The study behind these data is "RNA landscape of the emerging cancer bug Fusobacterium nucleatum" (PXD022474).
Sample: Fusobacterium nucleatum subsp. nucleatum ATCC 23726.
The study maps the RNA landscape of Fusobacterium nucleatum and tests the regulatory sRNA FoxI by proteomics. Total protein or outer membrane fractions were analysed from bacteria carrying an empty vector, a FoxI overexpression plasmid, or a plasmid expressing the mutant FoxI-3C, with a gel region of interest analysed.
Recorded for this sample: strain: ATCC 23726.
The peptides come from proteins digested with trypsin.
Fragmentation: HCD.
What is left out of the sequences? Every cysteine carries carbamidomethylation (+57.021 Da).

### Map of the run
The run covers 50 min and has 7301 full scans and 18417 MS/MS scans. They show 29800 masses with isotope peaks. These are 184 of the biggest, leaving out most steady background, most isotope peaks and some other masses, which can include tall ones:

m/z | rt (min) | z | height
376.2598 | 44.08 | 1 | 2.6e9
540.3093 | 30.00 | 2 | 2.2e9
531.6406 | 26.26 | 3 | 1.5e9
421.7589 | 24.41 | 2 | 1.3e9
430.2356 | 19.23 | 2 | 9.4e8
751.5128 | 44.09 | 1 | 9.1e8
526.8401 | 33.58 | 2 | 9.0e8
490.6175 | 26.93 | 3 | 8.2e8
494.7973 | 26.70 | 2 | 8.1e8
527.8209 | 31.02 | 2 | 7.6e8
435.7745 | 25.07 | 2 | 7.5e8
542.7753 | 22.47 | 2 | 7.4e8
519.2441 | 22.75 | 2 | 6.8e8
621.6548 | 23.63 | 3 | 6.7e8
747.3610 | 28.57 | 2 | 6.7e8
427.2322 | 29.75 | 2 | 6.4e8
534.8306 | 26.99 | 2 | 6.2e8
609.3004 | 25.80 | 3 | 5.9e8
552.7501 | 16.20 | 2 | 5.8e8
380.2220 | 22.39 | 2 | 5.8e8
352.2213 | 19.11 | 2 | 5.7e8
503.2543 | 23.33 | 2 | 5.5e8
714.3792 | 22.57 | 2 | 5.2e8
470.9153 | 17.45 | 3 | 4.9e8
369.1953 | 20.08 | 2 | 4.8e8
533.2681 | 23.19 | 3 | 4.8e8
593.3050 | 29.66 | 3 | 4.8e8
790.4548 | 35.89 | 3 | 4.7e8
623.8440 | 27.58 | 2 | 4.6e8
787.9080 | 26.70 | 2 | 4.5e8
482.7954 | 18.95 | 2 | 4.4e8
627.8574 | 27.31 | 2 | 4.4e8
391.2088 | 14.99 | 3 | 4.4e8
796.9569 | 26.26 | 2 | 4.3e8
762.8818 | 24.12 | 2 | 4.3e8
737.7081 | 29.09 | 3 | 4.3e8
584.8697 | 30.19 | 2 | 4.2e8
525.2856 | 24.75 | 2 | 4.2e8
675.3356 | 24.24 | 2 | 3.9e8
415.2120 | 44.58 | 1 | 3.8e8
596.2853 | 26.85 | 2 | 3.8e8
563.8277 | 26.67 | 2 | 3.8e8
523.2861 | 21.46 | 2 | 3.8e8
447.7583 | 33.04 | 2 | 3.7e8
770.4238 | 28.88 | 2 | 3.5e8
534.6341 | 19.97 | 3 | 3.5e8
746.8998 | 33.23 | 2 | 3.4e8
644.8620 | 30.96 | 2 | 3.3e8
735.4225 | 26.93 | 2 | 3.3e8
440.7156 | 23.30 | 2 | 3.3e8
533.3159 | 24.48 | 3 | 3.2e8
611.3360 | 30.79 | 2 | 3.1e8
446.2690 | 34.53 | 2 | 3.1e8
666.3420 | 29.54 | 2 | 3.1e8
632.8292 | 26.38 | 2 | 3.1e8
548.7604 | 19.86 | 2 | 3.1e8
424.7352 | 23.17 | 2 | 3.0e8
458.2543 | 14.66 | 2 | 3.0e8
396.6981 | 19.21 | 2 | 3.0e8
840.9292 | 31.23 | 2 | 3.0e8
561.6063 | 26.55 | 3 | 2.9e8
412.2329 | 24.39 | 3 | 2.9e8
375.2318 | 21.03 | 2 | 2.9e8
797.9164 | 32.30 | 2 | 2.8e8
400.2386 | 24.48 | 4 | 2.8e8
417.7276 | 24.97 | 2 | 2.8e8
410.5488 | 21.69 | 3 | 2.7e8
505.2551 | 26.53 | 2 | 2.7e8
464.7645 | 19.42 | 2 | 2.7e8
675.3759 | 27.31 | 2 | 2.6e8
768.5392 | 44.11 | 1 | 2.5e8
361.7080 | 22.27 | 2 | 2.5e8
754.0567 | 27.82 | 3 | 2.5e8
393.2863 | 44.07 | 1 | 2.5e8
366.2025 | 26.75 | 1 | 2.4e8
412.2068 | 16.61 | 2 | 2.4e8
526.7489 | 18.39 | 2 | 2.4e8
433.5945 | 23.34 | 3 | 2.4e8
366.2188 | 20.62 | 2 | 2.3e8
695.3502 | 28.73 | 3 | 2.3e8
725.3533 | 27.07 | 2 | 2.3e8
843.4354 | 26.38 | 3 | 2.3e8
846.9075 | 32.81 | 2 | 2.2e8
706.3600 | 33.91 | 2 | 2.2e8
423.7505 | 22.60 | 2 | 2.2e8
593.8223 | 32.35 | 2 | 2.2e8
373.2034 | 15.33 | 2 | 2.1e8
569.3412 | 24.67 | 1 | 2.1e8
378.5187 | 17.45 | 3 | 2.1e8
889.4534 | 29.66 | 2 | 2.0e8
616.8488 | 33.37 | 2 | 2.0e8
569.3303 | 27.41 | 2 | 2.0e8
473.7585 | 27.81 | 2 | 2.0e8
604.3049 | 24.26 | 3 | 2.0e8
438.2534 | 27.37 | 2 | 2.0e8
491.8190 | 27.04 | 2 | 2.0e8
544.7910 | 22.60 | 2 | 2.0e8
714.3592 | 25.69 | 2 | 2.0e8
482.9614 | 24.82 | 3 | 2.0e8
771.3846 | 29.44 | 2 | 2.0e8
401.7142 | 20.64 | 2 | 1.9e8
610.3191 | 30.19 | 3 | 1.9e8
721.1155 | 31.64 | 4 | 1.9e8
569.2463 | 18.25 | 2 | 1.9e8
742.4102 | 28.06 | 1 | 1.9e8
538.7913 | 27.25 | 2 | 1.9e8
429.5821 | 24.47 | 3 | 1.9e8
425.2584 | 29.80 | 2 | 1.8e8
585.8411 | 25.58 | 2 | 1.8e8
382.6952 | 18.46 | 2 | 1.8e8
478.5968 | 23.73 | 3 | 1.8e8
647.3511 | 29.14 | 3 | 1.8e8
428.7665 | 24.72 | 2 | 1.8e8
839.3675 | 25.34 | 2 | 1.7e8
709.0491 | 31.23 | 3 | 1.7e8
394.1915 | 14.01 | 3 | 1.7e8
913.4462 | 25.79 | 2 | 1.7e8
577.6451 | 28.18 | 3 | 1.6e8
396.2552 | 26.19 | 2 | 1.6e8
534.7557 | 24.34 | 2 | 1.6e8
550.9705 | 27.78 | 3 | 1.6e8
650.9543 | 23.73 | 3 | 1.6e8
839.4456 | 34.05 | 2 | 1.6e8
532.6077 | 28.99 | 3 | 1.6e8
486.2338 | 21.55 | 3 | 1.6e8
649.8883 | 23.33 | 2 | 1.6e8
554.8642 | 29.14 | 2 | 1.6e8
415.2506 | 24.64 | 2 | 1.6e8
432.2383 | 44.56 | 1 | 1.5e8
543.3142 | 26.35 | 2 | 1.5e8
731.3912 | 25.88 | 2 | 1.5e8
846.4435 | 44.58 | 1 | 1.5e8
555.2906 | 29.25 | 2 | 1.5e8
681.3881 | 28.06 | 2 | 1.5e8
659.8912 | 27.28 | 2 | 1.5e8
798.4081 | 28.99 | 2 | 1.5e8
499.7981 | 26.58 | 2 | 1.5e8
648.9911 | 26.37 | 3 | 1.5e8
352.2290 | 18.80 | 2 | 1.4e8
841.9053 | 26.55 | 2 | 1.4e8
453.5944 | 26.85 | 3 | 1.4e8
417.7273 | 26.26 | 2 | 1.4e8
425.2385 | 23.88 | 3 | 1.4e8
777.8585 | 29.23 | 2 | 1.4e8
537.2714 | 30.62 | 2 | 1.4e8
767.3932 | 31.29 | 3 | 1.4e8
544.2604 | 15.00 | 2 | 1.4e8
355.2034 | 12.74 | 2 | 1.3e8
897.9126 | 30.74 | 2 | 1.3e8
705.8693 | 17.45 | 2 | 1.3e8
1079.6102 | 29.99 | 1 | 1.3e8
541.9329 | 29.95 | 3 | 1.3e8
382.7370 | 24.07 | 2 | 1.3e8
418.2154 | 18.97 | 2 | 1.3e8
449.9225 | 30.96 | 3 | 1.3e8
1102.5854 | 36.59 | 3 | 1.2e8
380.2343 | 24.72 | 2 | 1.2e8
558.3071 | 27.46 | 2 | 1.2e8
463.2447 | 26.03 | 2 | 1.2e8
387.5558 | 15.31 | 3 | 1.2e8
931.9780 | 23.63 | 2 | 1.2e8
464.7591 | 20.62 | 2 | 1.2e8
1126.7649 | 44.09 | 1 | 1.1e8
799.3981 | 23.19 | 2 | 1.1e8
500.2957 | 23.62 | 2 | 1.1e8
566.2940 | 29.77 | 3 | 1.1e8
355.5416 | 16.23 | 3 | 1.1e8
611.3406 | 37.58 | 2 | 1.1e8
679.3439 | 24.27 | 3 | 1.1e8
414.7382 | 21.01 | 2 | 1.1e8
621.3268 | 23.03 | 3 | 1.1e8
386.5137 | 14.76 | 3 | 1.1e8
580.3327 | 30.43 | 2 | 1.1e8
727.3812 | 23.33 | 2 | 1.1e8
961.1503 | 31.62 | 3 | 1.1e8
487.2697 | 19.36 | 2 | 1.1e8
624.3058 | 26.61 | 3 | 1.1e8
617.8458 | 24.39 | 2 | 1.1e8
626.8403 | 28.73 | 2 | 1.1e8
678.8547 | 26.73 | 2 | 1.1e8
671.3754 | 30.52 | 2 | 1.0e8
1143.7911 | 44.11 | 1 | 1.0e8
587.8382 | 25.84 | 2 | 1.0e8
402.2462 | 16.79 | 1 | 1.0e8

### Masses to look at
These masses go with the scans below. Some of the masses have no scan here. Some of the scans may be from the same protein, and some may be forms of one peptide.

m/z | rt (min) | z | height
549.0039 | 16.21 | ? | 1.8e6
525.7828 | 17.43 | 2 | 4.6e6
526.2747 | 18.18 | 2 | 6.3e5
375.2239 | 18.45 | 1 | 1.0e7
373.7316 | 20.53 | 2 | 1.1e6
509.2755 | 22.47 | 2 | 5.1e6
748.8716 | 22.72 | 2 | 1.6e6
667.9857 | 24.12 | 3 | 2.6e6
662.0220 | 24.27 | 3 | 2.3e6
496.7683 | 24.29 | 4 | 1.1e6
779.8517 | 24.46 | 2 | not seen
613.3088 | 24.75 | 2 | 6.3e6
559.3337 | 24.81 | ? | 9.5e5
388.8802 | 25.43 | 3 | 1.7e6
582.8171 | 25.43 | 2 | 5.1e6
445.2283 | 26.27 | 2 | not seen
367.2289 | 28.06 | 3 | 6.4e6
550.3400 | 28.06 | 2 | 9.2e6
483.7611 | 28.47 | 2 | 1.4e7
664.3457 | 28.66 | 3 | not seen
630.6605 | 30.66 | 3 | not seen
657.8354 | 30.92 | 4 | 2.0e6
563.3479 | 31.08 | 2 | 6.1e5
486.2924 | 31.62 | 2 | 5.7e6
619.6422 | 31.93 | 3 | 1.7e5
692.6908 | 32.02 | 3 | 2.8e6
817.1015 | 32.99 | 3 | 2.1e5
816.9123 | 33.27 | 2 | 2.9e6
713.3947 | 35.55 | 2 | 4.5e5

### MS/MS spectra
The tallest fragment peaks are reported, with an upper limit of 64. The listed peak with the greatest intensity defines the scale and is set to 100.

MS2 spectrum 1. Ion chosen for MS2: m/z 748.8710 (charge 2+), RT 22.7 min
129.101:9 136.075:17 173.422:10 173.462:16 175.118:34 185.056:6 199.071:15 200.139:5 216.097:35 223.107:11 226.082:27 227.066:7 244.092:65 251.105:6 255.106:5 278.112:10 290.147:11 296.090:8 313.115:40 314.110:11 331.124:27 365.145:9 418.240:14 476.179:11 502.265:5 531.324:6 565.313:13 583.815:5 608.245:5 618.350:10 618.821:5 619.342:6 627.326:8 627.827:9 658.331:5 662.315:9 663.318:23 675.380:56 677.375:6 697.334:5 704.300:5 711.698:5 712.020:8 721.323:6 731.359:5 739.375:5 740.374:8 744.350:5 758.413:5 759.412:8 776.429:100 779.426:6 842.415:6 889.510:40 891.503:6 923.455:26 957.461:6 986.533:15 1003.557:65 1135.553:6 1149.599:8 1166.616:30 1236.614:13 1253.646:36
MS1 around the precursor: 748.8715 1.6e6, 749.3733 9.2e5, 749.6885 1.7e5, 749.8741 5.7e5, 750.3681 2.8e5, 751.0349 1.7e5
Ion assignments:
  136.075 Imm-Y
  175.118 y1
  216.097 a2
  223.107 SY-CO internal
  226.082 b2-H2O
  227.066 b2-NH3
  244.092 b2
  251.105 SY internal
  278.112 YN internal
  290.147 y2
  313.115 b3-H2O
  331.124 b3
  365.145 SYN internal
  418.240 y3
  476.179 b4-H2O
  531.324 y4
  583.815 y10++
  618.350 y5
  618.821 y11-NH3++
  627.326 y11++
  627.827 y11++ isotope
  675.380 y6
  721.323 b6
  758.413 y7-H2O
  776.429 y7
  889.510 y8
  986.533 y9-NH3
  1003.557 y9
  1149.599 y10-NH3
  1166.616 y10
  1236.614 y11-NH3
  1253.646 y11
Match: NESYNLTGSIKDR
ID confidence: very high, 99%
Source protein: Pyridoxal-phosphate dependent protein (srpG2, D5RAF5)

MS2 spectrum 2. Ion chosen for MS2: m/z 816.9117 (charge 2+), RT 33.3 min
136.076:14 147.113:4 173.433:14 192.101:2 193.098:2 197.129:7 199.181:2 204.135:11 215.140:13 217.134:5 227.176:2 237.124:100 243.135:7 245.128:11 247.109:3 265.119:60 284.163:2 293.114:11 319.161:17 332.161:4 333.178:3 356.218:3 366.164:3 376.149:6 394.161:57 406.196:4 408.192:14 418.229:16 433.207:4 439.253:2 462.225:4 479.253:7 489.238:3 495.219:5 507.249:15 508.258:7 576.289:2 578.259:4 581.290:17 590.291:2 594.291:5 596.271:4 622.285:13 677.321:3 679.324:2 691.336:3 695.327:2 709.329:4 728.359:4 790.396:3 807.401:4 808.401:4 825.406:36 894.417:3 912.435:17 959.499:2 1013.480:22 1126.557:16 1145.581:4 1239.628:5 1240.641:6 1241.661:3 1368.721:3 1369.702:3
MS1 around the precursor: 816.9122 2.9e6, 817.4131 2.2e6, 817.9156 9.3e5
Ion assignments:
  136.076 Imm-Y
  147.113 y1
  197.129 LT-H2O internal
  199.181 IL-CO internal
  204.135 y2
  215.140 LT internal
  217.134 PF-CO internal
  227.176 IL internal
  237.124 a2
  243.135 EI internal
  245.128 PF internal
  247.109 b2-H2O
  265.119 b2
  293.114 YE internal
  319.161 y3
  332.161 SPF internal
  356.218 EIL internal
  366.164 a3
  376.149 b3-H2O
  394.161 b3
  406.196 YEI internal
  408.192 PFY internal
  418.229 y4
  433.207 TSPF internal
  479.253 a4
  489.238 b4-H2O
  507.249 b4
  581.290 y5
  622.285 PFYVD internal
  728.359 y6
  790.396 b7-H2O
  807.401 y7-H2O
  808.401 b7
  825.406 y7
  912.435 y8
  1013.480 y9
  1126.557 y10
  1368.721 y12
Match: TYEILTSPFYVDGK
ID confidence: very high, 99%
Source protein: Threonine/alanine tRNA ligase second additional domain protein (HMPREF0397_2077, D5RFU2)

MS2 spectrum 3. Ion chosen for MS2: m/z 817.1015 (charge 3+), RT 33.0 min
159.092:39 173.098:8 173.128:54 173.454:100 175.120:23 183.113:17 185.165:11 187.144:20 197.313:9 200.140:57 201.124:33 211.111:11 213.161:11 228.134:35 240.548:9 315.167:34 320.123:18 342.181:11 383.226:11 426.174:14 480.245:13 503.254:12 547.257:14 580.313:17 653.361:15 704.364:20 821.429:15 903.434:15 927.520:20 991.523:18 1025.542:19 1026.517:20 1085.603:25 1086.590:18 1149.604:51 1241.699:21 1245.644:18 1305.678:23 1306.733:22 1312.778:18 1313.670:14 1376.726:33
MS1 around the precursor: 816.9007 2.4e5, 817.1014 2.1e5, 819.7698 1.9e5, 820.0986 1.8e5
Ion assignments:
  173.128 a2
  175.120 y1
  183.113 b2-H2O
  201.124 b2
  228.134 VAG internal
  315.167 b3
  320.123 DGF internal
  653.361 y14++
  991.523 y10
  1085.603 y12-CH4SO
  1149.604 y12
  1241.699 y14-CH4SO
  1305.678 y14
  1376.726 y15
Match: SLNLNIDGFVAGVGTGGTVM[+15.9949]GIGKR
ID confidence: high, 90%
Source protein: Pyridoxal-phosphate dependent protein (srpG2, D5RAF5)

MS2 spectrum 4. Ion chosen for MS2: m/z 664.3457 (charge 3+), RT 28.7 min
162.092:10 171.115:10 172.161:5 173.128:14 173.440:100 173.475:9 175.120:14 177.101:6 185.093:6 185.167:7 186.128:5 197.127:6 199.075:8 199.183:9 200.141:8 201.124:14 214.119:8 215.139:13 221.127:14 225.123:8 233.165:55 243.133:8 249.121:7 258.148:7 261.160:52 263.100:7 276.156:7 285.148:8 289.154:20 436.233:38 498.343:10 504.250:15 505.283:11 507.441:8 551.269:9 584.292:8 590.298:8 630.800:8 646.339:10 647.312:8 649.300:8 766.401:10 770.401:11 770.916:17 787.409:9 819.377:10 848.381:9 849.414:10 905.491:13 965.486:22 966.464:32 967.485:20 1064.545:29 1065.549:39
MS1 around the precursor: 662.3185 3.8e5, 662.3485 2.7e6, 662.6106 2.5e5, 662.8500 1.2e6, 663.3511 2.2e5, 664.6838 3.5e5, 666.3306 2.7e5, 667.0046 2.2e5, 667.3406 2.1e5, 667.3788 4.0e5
Ion assignments: no ion series assigned
Match: unidentified

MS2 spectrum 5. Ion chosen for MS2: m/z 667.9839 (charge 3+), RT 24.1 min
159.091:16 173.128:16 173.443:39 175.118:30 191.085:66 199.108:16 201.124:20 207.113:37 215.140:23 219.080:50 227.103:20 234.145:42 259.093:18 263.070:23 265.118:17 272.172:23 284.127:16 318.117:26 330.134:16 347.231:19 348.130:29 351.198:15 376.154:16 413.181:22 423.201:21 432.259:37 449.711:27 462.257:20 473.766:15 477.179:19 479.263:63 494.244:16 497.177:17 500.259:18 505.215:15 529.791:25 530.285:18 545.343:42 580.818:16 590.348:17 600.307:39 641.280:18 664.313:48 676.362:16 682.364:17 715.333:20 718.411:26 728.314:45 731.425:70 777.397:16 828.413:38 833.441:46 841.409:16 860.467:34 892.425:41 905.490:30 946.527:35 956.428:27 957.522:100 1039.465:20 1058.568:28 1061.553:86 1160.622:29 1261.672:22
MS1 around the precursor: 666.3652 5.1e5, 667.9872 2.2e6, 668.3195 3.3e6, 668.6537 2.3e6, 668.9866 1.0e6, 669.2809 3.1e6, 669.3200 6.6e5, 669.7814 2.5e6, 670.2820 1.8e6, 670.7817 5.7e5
Ion assignments:
  191.085 a2
  219.080 b2
  234.145 y2
  284.127 b3-CH4SO
  330.134 AEE internal
  347.231 y3
  351.198 y6-NH3++
  462.257 y4
  473.766 y8++
  580.818 y10++
  590.348 y5
  718.411 y6
  833.441 y7
  946.527 y8
  1061.553 y9
  1160.622 y10
  1261.672 y11
Match: M[+15.9949]AEEYTTVDLDQKDISK
ID confidence: very high, 99%
Source protein: Threonine/alanine tRNA ligase second additional domain protein (HMPREF0397_2077, D5RFU2)

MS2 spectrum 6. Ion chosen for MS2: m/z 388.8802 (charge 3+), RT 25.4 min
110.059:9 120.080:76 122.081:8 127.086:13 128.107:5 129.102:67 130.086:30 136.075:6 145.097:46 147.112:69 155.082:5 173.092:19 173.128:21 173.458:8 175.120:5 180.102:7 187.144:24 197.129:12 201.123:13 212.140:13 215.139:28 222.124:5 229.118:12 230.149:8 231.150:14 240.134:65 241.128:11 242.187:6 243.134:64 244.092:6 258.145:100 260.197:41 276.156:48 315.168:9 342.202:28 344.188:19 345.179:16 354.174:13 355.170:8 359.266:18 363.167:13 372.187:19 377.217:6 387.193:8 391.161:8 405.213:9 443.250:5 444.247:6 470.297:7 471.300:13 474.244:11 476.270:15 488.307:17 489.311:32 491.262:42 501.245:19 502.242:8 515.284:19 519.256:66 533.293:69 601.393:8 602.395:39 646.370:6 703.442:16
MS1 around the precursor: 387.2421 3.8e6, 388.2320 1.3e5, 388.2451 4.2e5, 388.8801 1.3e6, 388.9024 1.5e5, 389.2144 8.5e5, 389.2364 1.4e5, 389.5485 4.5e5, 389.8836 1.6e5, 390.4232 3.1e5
Ion assignments:
  120.080 Imm-F
  129.102 y1-H2O
  130.086 y1-NH3
  147.112 y1
  173.128 SI-CO internal
  201.123 SI internal
  215.139 IE-CO internal
  230.149 a2
  240.134 b2-H2O
  243.134 IE internal
  244.092 EGG internal
  258.145 b2
  276.156 y2
  315.168 b3
  345.179 b7++
  354.174 b4-H2O
  372.187 b4
  391.161 EGGF internal
  405.213 FLGS internal
  476.270 y4
  491.262 a5
  501.245 b5-H2O
  515.284 y5-H2O
  519.256 b5
  533.293 y5
  646.370 y6
Match: KEGGFLGSIEK
ID confidence: very high, 99%
Source protein: Pyridoxal-phosphate dependent protein (srpG2, D5RAF5)

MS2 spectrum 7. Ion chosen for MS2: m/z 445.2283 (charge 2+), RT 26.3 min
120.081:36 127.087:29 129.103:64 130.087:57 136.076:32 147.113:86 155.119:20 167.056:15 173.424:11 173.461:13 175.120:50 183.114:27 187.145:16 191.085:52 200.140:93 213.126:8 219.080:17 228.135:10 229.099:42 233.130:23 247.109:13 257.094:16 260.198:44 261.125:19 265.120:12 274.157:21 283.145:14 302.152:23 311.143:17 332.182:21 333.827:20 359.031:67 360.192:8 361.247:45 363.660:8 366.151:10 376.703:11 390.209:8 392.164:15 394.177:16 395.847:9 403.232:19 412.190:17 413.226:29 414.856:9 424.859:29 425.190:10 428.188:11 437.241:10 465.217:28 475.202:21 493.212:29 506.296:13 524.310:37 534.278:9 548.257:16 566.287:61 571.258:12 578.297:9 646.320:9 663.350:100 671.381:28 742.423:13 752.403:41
Ion assignments:
  120.081 Imm-F
  129.103 y1-H2O
  130.087 y1-NH3
  136.076 Imm-Y
  147.113 y1
  191.085 a2
  219.080 b2
  260.198 y2
  302.152 b3-CH4SO
  361.247 y3
  366.151 b3
  394.177 FYT-H2O internal
  412.190 FYT internal
  465.217 b4-CH4SO
  506.296 y4-H2O
  524.310 y4
  671.381 y5
  742.423 y6
Match: M[+15.9949]AFYTLK
ID confidence: very high, 99%
Source protein: Pyridoxal-phosphate dependent protein (srpG2, D5RAF5)

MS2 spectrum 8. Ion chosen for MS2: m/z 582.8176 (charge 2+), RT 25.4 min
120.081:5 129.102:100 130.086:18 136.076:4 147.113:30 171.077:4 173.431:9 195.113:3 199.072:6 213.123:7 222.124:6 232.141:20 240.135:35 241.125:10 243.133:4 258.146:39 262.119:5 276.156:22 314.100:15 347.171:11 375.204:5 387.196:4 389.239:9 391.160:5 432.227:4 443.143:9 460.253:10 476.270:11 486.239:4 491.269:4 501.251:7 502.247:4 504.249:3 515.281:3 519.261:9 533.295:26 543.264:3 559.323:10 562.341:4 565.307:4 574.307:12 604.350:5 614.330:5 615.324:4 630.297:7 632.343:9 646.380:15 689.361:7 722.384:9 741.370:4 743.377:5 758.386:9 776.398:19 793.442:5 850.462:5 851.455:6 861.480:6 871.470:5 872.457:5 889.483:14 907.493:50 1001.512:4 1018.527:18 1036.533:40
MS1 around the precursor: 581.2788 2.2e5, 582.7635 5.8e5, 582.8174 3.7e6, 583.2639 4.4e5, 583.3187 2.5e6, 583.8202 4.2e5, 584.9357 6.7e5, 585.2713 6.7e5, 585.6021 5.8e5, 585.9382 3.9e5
Same neutral mass as scan 6, in a different charge state and at about the same time. The peaks in common include that scan's b2, b5, y1, y2, y4, y5 and y6.
Ion assignments:
  120.081 Imm-F
  129.102 y1-H2O
  130.086 y1-NH3
  147.113 y1
  240.135 b2-H2O
  243.133 IE internal
  258.146 b2
  262.119 GGF internal
  276.156 y2
  375.204 GGFL internal
  389.239 y3
  391.160 EGGF internal
  476.270 y4
  501.251 b5-H2O
  515.281 y5-H2O
  519.261 b5
  533.295 y5
  574.307 precursor-NH3++
  604.350 a6
  614.330 b6-H2O
  615.324 b6-NH3
  632.343 b6
  646.380 y6
  689.361 b7
  758.386 b8-H2O
  776.398 b8
  793.442 y7
  850.462 y8
  861.480 a9
  871.470 b9-H2O
  872.457 b9-NH3
  889.483 b9
  907.493 y9
  1018.527 b10
  1036.533 y10
Match: KEGGFLGSIEK
ID confidence: very high, 99%
Source protein: Pyridoxal-phosphate dependent protein (srpG2, D5RAF5)

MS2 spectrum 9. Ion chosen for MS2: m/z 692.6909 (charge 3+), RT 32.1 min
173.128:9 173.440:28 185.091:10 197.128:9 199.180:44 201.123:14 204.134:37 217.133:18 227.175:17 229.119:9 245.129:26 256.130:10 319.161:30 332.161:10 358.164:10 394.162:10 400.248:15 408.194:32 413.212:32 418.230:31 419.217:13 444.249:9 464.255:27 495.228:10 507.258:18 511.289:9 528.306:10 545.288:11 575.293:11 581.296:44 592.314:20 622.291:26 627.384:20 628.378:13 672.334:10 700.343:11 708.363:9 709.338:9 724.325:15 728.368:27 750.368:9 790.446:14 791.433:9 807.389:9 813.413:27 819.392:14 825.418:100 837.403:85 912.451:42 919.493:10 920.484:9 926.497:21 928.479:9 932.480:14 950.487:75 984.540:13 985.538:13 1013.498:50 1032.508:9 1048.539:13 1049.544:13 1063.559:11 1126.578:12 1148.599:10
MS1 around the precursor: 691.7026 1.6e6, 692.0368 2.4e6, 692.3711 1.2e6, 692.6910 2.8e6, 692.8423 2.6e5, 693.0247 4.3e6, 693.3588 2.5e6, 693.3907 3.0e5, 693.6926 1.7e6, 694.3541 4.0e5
Relative to scan 2, the neutral mass is about 443.24 Da heavier. The peaks in common include that scan's y3, y4, y5, y6, y7, y8, y9 and y10. Moved by the same mass: that scan's b2 to 708.363 (b6 here), b3 to 837.403 (b7 here), b4 to 950.487 (b8 here).
Ion assignments:
  173.128 a2
  185.091 SP internal
  201.123 b2
  204.134 y2
  217.133 PF-CO internal
  245.129 PF internal
  319.161 y3
  332.161 SPF internal
  394.162 TYE internal
  408.194 PFY internal
  413.212 y7++
  418.230 y4
  444.249 b4
  495.228 SPFY internal
  507.258 y9++
  545.288 b5
  581.296 y5
  622.291 PFYVD internal
  708.363 b6
  728.368 y6
  807.389 y7-H2O
  819.392 b7-H2O
  825.418 y7
  837.403 b7
  912.451 y8
  932.480 b8-H2O
  950.487 b8
  1013.498 y9
  1063.559 b9
  1126.578 y10
Match: ISDKTYEILTSPFYVDGK
ID confidence: very high, 99%
Source protein: Threonine/alanine tRNA ligase second additional domain protein (HMPREF0397_2077, D5RFU2)
Probably mixed in: LINDKNNIVEEVVQGM[+15.9949]IK [z=3] - b2 227.175, y4 464.255, y5 592.314, y8 919.493, y9 1048.539

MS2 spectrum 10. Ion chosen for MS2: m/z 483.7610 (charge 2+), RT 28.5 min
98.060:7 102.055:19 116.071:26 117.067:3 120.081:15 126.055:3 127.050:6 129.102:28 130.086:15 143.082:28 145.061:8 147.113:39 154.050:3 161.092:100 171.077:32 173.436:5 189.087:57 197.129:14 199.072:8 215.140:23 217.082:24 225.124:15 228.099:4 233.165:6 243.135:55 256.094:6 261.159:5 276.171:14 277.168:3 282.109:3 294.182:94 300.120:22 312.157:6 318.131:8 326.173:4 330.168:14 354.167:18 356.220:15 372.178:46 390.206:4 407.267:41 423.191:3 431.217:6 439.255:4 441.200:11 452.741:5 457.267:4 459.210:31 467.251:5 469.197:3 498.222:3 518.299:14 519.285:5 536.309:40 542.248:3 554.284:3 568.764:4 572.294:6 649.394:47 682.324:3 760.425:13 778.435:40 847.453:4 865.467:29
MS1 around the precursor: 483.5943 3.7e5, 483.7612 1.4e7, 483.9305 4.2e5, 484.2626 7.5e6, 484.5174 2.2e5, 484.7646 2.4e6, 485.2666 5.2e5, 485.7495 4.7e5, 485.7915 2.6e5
Ion assignments:
  102.055 Imm-E
  120.081 Imm-F
  129.102 y1-H2O
  130.086 y1-NH3
  147.113 y1
  161.092 a2
  171.077 b2-H2O
  189.087 b2
  199.072 SE-H2O internal
  215.140 EI-CO internal
  217.082 SE internal
  225.124 EI-H2O internal
  233.165 IF-CO internal
  243.135 EI internal
  261.159 IF internal
  276.171 y2-H2O
  294.182 y2
  300.120 b3-H2O
  312.157 SEI-H2O internal
  318.131 b3
  330.168 SEI internal
  354.167 EIE-H2O internal
  356.220 IEI internal
  372.178 EIE internal
  390.206 EIF internal
  407.267 y3
  431.217 b4
  459.210 SEIE internal
  518.299 y4-H2O
  519.285 y4-NH3
  536.309 y4
  542.248 b5-H2O
  649.394 y5
  760.425 y6-H2O
  778.435 y6
  847.453 y7-H2O
  865.467 y7
Match: TSEIEIFK
ID confidence: very high, 99%
Source protein: Threonine/alanine tRNA ligase second additional domain protein (HMPREF0397_2077, D5RFU2)

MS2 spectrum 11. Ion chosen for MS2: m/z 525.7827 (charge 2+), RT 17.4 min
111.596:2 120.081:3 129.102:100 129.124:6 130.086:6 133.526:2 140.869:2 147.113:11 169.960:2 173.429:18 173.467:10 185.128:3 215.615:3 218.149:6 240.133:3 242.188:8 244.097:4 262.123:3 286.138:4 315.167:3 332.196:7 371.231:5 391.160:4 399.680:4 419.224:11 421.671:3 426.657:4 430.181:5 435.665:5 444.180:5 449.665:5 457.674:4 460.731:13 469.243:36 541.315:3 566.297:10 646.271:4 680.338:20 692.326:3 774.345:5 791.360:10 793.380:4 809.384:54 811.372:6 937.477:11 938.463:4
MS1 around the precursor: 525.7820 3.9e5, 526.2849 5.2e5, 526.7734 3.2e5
Ion assignments:
  120.081 Imm-F
  129.102 y1-H2O
  130.086 y1-NH3
  147.113 y1
  218.149 y2
  242.188 b2
  315.167 y3-NH3
  332.196 y3
  371.231 b3
  391.160 ENF internal
  419.224 y4
  460.731 y8-NH3++
  469.243 y8++
  566.297 y5
  680.338 y6
  791.360 y7-H2O
  809.384 y7
  937.477 y8
Match: IKENFSNAK
ID confidence: very high, 99%
Source protein: Pyridoxal-phosphate dependent protein (srpG2, D5RAF5)

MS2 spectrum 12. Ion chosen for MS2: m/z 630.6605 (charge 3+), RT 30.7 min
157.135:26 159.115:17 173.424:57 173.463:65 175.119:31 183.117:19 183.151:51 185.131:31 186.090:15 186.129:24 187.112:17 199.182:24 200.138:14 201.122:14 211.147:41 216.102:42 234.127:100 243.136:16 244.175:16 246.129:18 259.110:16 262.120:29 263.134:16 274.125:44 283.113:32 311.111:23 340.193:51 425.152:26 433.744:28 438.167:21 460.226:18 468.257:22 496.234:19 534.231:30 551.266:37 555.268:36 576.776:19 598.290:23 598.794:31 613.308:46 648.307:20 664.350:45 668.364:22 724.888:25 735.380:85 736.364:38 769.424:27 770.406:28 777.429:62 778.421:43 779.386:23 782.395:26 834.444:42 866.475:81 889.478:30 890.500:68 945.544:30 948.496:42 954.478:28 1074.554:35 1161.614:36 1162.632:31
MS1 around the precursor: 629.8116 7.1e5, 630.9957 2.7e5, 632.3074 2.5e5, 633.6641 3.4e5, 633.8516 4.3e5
Ion assignments:
  246.129 a2
  274.125 b2
  433.744 y8++
  468.257 y4
  555.268 y5
  613.308 b5
  668.364 y6
  769.424 y7
  866.475 y8
  1162.632 y11-H2O
Match: ICPLEPLNSPTLSTGYK
ID confidence: high, 90%
Source protein: Pyridoxal-phosphate dependent protein (srpG2, D5RAF5)

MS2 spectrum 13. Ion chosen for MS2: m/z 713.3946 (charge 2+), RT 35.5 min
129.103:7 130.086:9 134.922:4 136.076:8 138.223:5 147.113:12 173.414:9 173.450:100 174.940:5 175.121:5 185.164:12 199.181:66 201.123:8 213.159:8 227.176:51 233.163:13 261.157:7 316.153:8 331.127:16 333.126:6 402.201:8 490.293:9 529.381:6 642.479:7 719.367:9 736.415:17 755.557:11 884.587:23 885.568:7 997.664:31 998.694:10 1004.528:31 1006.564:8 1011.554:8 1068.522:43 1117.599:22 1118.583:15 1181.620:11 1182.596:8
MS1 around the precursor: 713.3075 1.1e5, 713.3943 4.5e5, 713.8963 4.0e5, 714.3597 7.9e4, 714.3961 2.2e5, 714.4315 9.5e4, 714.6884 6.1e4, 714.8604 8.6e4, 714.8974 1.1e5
Ion assignments: no ion series assigned
Match: unidentified

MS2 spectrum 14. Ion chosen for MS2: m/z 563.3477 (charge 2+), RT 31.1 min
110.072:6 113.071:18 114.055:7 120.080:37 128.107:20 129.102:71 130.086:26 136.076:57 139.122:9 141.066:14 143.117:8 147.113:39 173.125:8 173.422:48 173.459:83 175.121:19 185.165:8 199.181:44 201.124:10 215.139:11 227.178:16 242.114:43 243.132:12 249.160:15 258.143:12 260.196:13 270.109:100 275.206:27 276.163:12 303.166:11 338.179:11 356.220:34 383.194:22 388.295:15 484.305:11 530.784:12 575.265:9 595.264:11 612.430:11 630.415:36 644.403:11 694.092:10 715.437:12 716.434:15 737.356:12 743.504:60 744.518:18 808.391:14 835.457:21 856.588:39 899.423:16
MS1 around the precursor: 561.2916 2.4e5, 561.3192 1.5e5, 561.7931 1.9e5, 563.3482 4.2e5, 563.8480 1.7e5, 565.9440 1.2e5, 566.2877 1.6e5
Ion assignments:
  113.071 a1
  129.102 y1-H2O
  130.086 y1-NH3
  141.066 b1
  147.113 y1
  242.114 a2
  270.109 b2
  275.206 y2
  356.220 ELI internal
  383.194 b3
  388.295 y3
  484.305 y8-H2O++
  630.415 y5
  743.504 y6
  856.588 y7
Match: [+26.0157]-NELIELIKK
ID confidence: high, 85%
Source protein: Threonine/alanine tRNA ligase second additional domain protein (HMPREF0397_2077, D5RFU2)

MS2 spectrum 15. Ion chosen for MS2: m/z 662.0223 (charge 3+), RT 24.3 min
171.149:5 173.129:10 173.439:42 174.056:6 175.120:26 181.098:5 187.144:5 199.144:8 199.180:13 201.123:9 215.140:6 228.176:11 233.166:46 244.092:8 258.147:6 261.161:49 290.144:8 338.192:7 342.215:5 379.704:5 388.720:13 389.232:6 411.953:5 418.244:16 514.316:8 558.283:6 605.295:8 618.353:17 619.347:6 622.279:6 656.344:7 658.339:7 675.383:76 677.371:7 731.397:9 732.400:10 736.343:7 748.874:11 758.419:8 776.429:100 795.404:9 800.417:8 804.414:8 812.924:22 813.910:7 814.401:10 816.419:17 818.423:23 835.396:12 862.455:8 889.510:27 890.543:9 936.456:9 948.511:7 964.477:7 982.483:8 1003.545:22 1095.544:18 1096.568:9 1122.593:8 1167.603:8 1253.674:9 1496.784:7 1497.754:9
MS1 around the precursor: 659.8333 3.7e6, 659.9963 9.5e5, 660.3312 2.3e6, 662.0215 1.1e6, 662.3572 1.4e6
Relative to scan 1, this peptide measures about 487.32 Da heavier. Recurring here: scan 1's y1, y2, y3, y5, y6, y7, y8 and y9. Moved by the same mass: scan 1's b2 to 731.397 (b6 here).
Ion assignments:
  173.129 SI-CO internal
  175.120 y1
  187.144 LT-CO internal
  201.123 SI internal
  215.140 LT internal
  233.166 a2
  244.092 NE internal
  258.147 GSI internal
  261.161 b2
  290.144 y2
  338.192 y6++
  342.215 b3-H2O
  379.704 y7-H2O++
  388.720 y7++
  418.244 y3
  618.353 y5
  656.344 precursor-NH3+++
  675.383 y6
  731.397 b6
  748.874 y13++
  758.419 y7-H2O
  776.429 y7
  800.417 b7-H2O
  804.414 y14-NH3++
  812.924 y14++
  862.455 y15++
  889.510 y8
  964.477 b8-NH3
  1003.545 y9
  1095.544 b9
Match: IFVKNESYNLTGSIKDR
ID confidence: very high, 99%
Source protein: Pyridoxal-phosphate dependent protein (srpG2, D5RAF5)

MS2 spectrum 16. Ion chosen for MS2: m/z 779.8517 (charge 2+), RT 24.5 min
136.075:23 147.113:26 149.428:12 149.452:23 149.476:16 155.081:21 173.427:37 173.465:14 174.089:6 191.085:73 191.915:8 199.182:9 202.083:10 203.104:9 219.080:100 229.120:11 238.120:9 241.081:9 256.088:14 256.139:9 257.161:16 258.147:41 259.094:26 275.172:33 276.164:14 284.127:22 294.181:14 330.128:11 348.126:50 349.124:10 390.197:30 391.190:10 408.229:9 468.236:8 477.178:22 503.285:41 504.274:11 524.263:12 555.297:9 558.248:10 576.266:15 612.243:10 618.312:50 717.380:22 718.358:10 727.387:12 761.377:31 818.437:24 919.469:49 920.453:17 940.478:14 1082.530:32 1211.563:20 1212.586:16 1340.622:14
Against scan 5, this peptide measures about 443.24 Da lighter. The peaks in common include that scan's b2. Moved by the same mass: scan 5's y5 to 147.113 (y1 here), y6 to 275.172 (y2 here), y7 to 390.197 (y3 here), y8 to 503.285 (y4 here), y9 to 618.312 (y5 here).
Ion assignments:
  136.075 Imm-Y
  147.113 y1
  155.081 b2-CH4SO
  191.085 a2
  203.104 TT internal
  219.080 b2
  229.120 DL internal
  241.081 EE-H2O internal
  257.161 y2-H2O
  258.147 y2-NH3
  259.094 EE internal
  275.172 y2
  284.127 b3-CH4SO
  330.128 AEE internal
  348.126 b3
  390.197 y3
  503.285 y4
  618.312 y5
  717.380 y6
  818.437 y7
  919.469 y8
  1082.530 y9
  1211.563 y10
  1340.622 y11
Match: M[+15.9949]AEEYTTVDLDQK
ID confidence: very high, 99%
Source protein: Threonine/alanine tRNA ligase second additional domain protein (HMPREF0397_2077, D5RFU2)

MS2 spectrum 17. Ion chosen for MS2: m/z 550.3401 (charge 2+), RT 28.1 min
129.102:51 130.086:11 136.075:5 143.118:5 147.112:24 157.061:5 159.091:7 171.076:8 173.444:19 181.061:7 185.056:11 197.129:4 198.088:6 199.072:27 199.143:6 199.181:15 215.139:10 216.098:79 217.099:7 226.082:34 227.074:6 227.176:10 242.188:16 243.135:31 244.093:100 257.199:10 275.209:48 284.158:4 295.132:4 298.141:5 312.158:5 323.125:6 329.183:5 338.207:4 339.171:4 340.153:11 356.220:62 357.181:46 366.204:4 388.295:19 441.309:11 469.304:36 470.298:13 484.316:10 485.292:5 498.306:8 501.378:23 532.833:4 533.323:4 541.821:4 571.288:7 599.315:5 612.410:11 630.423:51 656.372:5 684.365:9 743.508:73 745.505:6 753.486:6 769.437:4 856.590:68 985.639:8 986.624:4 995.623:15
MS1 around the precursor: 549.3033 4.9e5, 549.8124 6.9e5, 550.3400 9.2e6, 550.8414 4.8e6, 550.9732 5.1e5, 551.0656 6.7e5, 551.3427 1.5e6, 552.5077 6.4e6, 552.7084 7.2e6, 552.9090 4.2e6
Against scan 14, the neutral mass is about 26.02 Da lighter. Recurring here: that scan's y1, y2, y3, y5, y6 and y7. Moved by the same mass: that scan's b2 to 244.093, b3 to 357.181.
Ion assignments:
  129.102 y1-H2O
  130.086 y1-NH3
  147.112 y1
  199.181 LI-CO internal
  215.139 EL-CO internal
  216.098 a2
  226.082 b2-H2O
  227.176 LI internal
  242.188 IK internal
  243.135 EL internal
  244.093 b2
  257.199 y2-H2O
  275.209 y2
  329.183 a3
  338.207 ELI-H2O internal
  339.171 b3-H2O
  340.153 b3-NH3
  356.220 ELI internal
  357.181 b3
  388.295 y3
  469.304 LIEL internal
  484.316 y8-H2O++
  501.378 y4
  541.821 precursor-NH3++
  599.315 b5
  612.410 y5-H2O
  630.423 y5
  743.508 y6
  856.590 y7
  985.639 y8
Match: NELIELIKK
ID confidence: very high, 99%
Source protein: Threonine/alanine tRNA ligase second additional domain protein (HMPREF0397_2077, D5RFU2)

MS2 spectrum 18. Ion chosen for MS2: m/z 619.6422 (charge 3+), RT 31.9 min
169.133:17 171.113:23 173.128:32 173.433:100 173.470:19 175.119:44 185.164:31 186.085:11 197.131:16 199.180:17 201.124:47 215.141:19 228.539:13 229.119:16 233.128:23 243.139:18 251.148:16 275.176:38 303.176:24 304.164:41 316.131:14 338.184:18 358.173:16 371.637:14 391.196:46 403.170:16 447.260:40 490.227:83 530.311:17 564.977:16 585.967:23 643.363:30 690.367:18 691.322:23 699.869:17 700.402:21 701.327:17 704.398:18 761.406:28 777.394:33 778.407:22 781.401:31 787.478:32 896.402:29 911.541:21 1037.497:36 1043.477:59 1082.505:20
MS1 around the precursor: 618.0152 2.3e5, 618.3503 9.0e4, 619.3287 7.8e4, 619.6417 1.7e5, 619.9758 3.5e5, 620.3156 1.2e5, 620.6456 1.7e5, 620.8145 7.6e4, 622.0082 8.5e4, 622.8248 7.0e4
Ion assignments:
  171.113 a2
  175.119 y1
  304.164 y2
  391.196 y6++
  490.227 y4
  777.394 b13++
  896.402 y7
  1043.477 y8
Match: TPM[+15.9949]LELIFDYKGEER
ID confidence: high, 90%
Source protein: Pyridoxal-phosphate dependent protein (srpG2, D5RAF5)

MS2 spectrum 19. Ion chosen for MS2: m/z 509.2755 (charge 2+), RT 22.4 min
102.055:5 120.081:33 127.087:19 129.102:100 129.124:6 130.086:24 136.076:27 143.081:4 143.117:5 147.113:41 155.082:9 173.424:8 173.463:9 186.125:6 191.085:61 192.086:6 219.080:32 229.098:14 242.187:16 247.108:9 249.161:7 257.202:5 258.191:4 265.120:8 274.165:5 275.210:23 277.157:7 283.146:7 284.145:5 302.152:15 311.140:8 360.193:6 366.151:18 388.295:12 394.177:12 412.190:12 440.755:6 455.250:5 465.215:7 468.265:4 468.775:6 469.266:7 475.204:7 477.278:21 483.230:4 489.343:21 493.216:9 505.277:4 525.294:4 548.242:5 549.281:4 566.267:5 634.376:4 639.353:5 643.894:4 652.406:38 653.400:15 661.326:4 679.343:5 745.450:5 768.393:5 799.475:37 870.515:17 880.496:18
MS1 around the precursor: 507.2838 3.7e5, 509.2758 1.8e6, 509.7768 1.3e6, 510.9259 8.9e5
Compared with scan 7, the neutral mass is about 128.09 Da heavier. Recurring here: that scan's b2, b3 and y1. Moved by the same mass: that scan's y2 to 388.295 (y3 here), y3 to 489.343 (y4 here), y4 to 652.406 (y5 here), y5 to 799.475 (y6 here), y6 to 870.515 (y7 here).
Ion assignments:
  120.081 Imm-F
  129.102 y1-H2O
  130.086 y1-NH3
  136.076 Imm-Y
  147.113 y1
  155.082 b2-CH4SO
  191.085 a2
  192.086 a2 isotope
  219.080 b2
  242.187 LK internal
  247.108 YT-H2O internal
  265.120 YT internal
  275.210 y2
  283.146 FY-CO internal
  302.152 b3-CH4SO
  311.140 FY internal
  366.151 b3
  388.295 y3
  394.177 FYT-H2O internal
  412.190 FYT internal
  465.215 b4-CH4SO
  477.278 precursor-CH4SO++
  483.230 AFYT internal
  489.343 y4
  566.267 b5-CH4SO
  652.406 y5
  799.475 y6
  870.515 y7
Match: M[+15.9949]AFYTLKK
ID confidence: very high, 99%
Source protein: Pyridoxal-phosphate dependent protein (srpG2, D5RAF5)

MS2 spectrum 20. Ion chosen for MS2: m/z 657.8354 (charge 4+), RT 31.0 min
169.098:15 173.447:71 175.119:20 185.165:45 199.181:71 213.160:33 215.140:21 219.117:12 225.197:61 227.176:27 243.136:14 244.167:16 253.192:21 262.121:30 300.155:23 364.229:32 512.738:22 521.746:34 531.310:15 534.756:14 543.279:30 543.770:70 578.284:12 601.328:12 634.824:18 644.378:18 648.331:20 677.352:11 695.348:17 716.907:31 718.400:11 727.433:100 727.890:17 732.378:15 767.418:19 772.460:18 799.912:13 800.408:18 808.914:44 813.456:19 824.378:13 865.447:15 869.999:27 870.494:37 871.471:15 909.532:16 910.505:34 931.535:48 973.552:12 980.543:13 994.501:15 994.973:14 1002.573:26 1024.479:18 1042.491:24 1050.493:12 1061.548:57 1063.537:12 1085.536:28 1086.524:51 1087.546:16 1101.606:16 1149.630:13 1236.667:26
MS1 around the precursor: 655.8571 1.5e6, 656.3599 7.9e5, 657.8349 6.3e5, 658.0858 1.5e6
Ion assignments:
  175.119 y1
  300.155 b3
  644.378 y5
  772.460 y6
  799.912 y13-H2O++
  800.408 y13-H2O++ isotope
  808.914 y13++
  865.447 y14++
  909.532 y7
  994.501 y16++
  1050.493 y17-NH3++
Match: ADIVIEEEIYTNEEAHKIENLR
ID confidence: high, 90%
Source protein: Threonine/alanine tRNA ligase second additional domain protein (HMPREF0397_2077, D5RFU2)

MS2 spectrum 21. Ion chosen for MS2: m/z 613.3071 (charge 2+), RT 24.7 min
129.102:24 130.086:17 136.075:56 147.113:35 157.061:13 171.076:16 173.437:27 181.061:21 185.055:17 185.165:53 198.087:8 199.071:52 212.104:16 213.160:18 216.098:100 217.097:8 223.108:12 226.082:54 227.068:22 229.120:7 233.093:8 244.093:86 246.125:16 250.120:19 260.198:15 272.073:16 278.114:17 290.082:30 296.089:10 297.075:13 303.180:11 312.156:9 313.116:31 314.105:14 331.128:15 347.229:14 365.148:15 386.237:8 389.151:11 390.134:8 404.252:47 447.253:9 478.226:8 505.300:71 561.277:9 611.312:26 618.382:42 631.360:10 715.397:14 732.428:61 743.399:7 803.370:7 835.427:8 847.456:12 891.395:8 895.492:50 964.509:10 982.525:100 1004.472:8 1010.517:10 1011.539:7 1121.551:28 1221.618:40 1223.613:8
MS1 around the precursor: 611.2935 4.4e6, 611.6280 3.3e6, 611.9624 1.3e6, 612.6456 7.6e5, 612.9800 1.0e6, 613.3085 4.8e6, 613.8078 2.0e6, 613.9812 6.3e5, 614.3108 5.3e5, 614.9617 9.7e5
Compared with scan 1, the neutral mass is about 271.13 Da lighter. The peaks in common include scan 1's b2 and b3. Shifted by that mass: that scan's y3 to 147.113 (y1 here), y4 to 260.198 (y2 here), y5 to 347.229 (y3 here), y6 to 404.252 (y4 here), y7 to 505.300 (y5 here).
Ion assignments:
  129.102 y1-H2O
  130.086 y1-NH3
  136.075 Imm-Y
  147.113 y1
  216.098 a2
  226.082 b2-H2O
  227.068 b2-NH3
  244.093 b2
  250.120 YN-CO internal
  260.198 y2
  278.114 YN internal
  313.116 b3-H2O
  331.128 b3
  347.229 y3
  365.148 SYN internal
  386.237 y4-H2O
  404.252 y4
  505.300 y5
  618.382 y6
  715.397 y7-NH3
  732.428 y7
  895.492 y8
  964.509 y9-H2O
  982.525 y9
Match: NESYNLTGSIK
ID confidence: very high, 99%
Source protein: Pyridoxal-phosphate dependent protein (srpG2, D5RAF5)

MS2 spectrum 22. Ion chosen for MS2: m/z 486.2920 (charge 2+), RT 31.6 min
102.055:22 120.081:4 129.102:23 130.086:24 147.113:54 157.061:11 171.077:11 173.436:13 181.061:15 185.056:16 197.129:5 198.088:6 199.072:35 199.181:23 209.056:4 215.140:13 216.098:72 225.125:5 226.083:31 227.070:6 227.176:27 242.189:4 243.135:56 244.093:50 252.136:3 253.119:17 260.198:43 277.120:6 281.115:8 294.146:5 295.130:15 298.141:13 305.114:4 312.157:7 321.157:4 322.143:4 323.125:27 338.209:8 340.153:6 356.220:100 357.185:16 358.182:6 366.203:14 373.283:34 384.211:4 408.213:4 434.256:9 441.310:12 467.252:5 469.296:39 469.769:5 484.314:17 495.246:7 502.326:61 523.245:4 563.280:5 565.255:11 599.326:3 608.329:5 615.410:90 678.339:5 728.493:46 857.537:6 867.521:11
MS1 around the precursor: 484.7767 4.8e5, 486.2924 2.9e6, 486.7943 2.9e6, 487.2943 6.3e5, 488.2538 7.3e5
Compared with scan 17, this peptide measures about 128.10 Da lighter. The peaks in common include scan 17's b2 and y1. Moved by the same mass: scan 17's y3 to 260.198 (y2 here), y4 to 373.283 (y3 here), y5 to 502.326 (y4 here), y6 to 615.410 (y5 here), y7 to 728.493 (y6 here).
Ion assignments:
  102.055 Imm-E
  129.102 y1-H2O
  130.086 y1-NH3
  147.113 y1
  199.181 LI-CO internal
  215.140 EL-CO internal
  216.098 a2
  225.125 EL-H2O internal
  226.083 b2-H2O
  227.070 b2-NH3
  227.176 LI internal
  242.189 y2-H2O
  243.135 EL internal
  244.093 b2
  260.198 y2
  338.209 ELI-H2O internal
  340.153 b3-NH3
  356.220 ELI internal
  373.283 y3
  484.314 y4-H2O
  502.326 y4
  615.410 y5
  728.493 y6
  857.537 y7
Match: NELIELIK
ID confidence: very high, 98%
Source protein: Threonine/alanine tRNA ligase second additional domain protein (HMPREF0397_2077, D5RFU2)

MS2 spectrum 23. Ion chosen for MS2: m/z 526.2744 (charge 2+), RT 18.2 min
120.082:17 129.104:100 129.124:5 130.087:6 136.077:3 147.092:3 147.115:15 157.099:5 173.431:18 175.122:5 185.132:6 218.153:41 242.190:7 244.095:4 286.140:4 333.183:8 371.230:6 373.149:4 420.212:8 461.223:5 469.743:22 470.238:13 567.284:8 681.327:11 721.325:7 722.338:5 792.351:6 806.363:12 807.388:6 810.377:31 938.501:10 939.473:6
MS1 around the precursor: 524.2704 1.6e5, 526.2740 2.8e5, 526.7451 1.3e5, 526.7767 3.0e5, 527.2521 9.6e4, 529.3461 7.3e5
Compared with scan 11, this peptide measures about 0.98 Da heavier. Shared peaks include scan 11's b2, b3, y1 and y2. Shifted by that mass: that scan's y3 to 333.183, y4 to 420.212, y5 to 567.284, y6 to 681.327, y7 to 810.377.
Ion assignments:
  120.082 Imm-F
  129.104 y1-H2O
  130.087 y1-NH3
  147.115 y1
  218.153 y2
  242.190 b2
  244.095 EN internal
  333.183 y3
  371.230 b3
  420.212 y4
  461.223 y8-NH3++
  469.743 y8++
  567.284 y5
  681.327 y6
  792.351 y7-H2O
  810.377 y7
Match: IKENFSN[+0.9840]AK
ID confidence: very high, 99%
Source protein: Pyridoxal-phosphate dependent protein (srpG2, D5RAF5)

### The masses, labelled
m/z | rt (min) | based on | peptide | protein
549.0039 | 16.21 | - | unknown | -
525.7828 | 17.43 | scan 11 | IKENFSNAK | srpG2
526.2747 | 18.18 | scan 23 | IKENFSN[+0.9840]AK | srpG2
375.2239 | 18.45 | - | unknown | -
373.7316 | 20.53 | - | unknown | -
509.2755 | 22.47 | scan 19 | M[+15.9949]AFYTLKK | srpG2
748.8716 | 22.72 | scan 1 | NESYNLTGSIKDR | srpG2
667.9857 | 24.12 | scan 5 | M[+15.9949]AEEYTTVDLDQKDISK | Threonine/alanine tRNA ligase second additional domain protein (D5RFU2)
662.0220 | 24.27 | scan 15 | IFVKNESYNLTGSIKDR | srpG2
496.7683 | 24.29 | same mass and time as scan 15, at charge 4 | IFVKNESYNLTGSIKDR | srpG2
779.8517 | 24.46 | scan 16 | M[+15.9949]AEEYTTVDLDQK | Threonine/alanine tRNA ligase second additional domain protein (D5RFU2)
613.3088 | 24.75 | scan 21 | NESYNLTGSIK | srpG2
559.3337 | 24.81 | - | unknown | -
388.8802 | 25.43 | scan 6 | KEGGFLGSIEK | srpG2
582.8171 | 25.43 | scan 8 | KEGGFLGSIEK | srpG2
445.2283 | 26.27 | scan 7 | M[+15.9949]AFYTLK | srpG2
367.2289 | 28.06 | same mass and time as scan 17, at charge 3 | NELIELIKK | Threonine/alanine tRNA ligase second additional domain protein (D5RFU2)
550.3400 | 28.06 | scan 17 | NELIELIKK | Threonine/alanine tRNA ligase second additional domain protein (D5RFU2)
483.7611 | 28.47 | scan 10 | TSEIEIFK | Threonine/alanine tRNA ligase second additional domain protein (D5RFU2)
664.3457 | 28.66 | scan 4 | unknown | -
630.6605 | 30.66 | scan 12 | ICPLEPLNSPTLSTGYK | srpG2
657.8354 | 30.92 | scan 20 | ADIVIEEEIYTNEEAHKIENLR | Threonine/alanine tRNA ligase second additional domain protein (D5RFU2)
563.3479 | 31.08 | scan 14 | [+26.0157]-NELIELIKK | Threonine/alanine tRNA ligase second additional domain protein (D5RFU2)
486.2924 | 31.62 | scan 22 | NELIELIK | Threonine/alanine tRNA ligase second additional domain protein (D5RFU2)
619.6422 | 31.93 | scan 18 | TPM[+15.9949]LELIFDYKGEER | srpG2
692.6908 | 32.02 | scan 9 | ISDKTYEILTSPFYVDGK | Threonine/alanine tRNA ligase second additional domain protein (D5RFU2)
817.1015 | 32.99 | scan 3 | SLNLNIDGFVAGVGTGGTVM[+15.9949]GIGKR | srpG2
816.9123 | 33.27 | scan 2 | TYEILTSPFYVDGK | Threonine/alanine tRNA ligase second additional domain protein (D5RFU2)
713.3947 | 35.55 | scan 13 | unknown | -

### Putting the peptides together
- Scans 1, 3, 6, 7, 8, 11, 12, 15, 18, 19, 21 and 23: 10 peptides of Pyridoxal-phosphate dependent protein (srpG2, D5RAF5). These scans cover residues 16-30, 32-56, 121-131 and 171-221 of its 336 residues.
- Scans 2, 5, 9, 10, 14, 16, 17, 20 and 22: 8 peptides of Threonine/alanine tRNA ligase second additional domain protein (HMPREF0397_2077, D5RFU2). These scans cover residues 11-28, 101-117, 133-154, 186-193 and 360-368 of its 373 residues.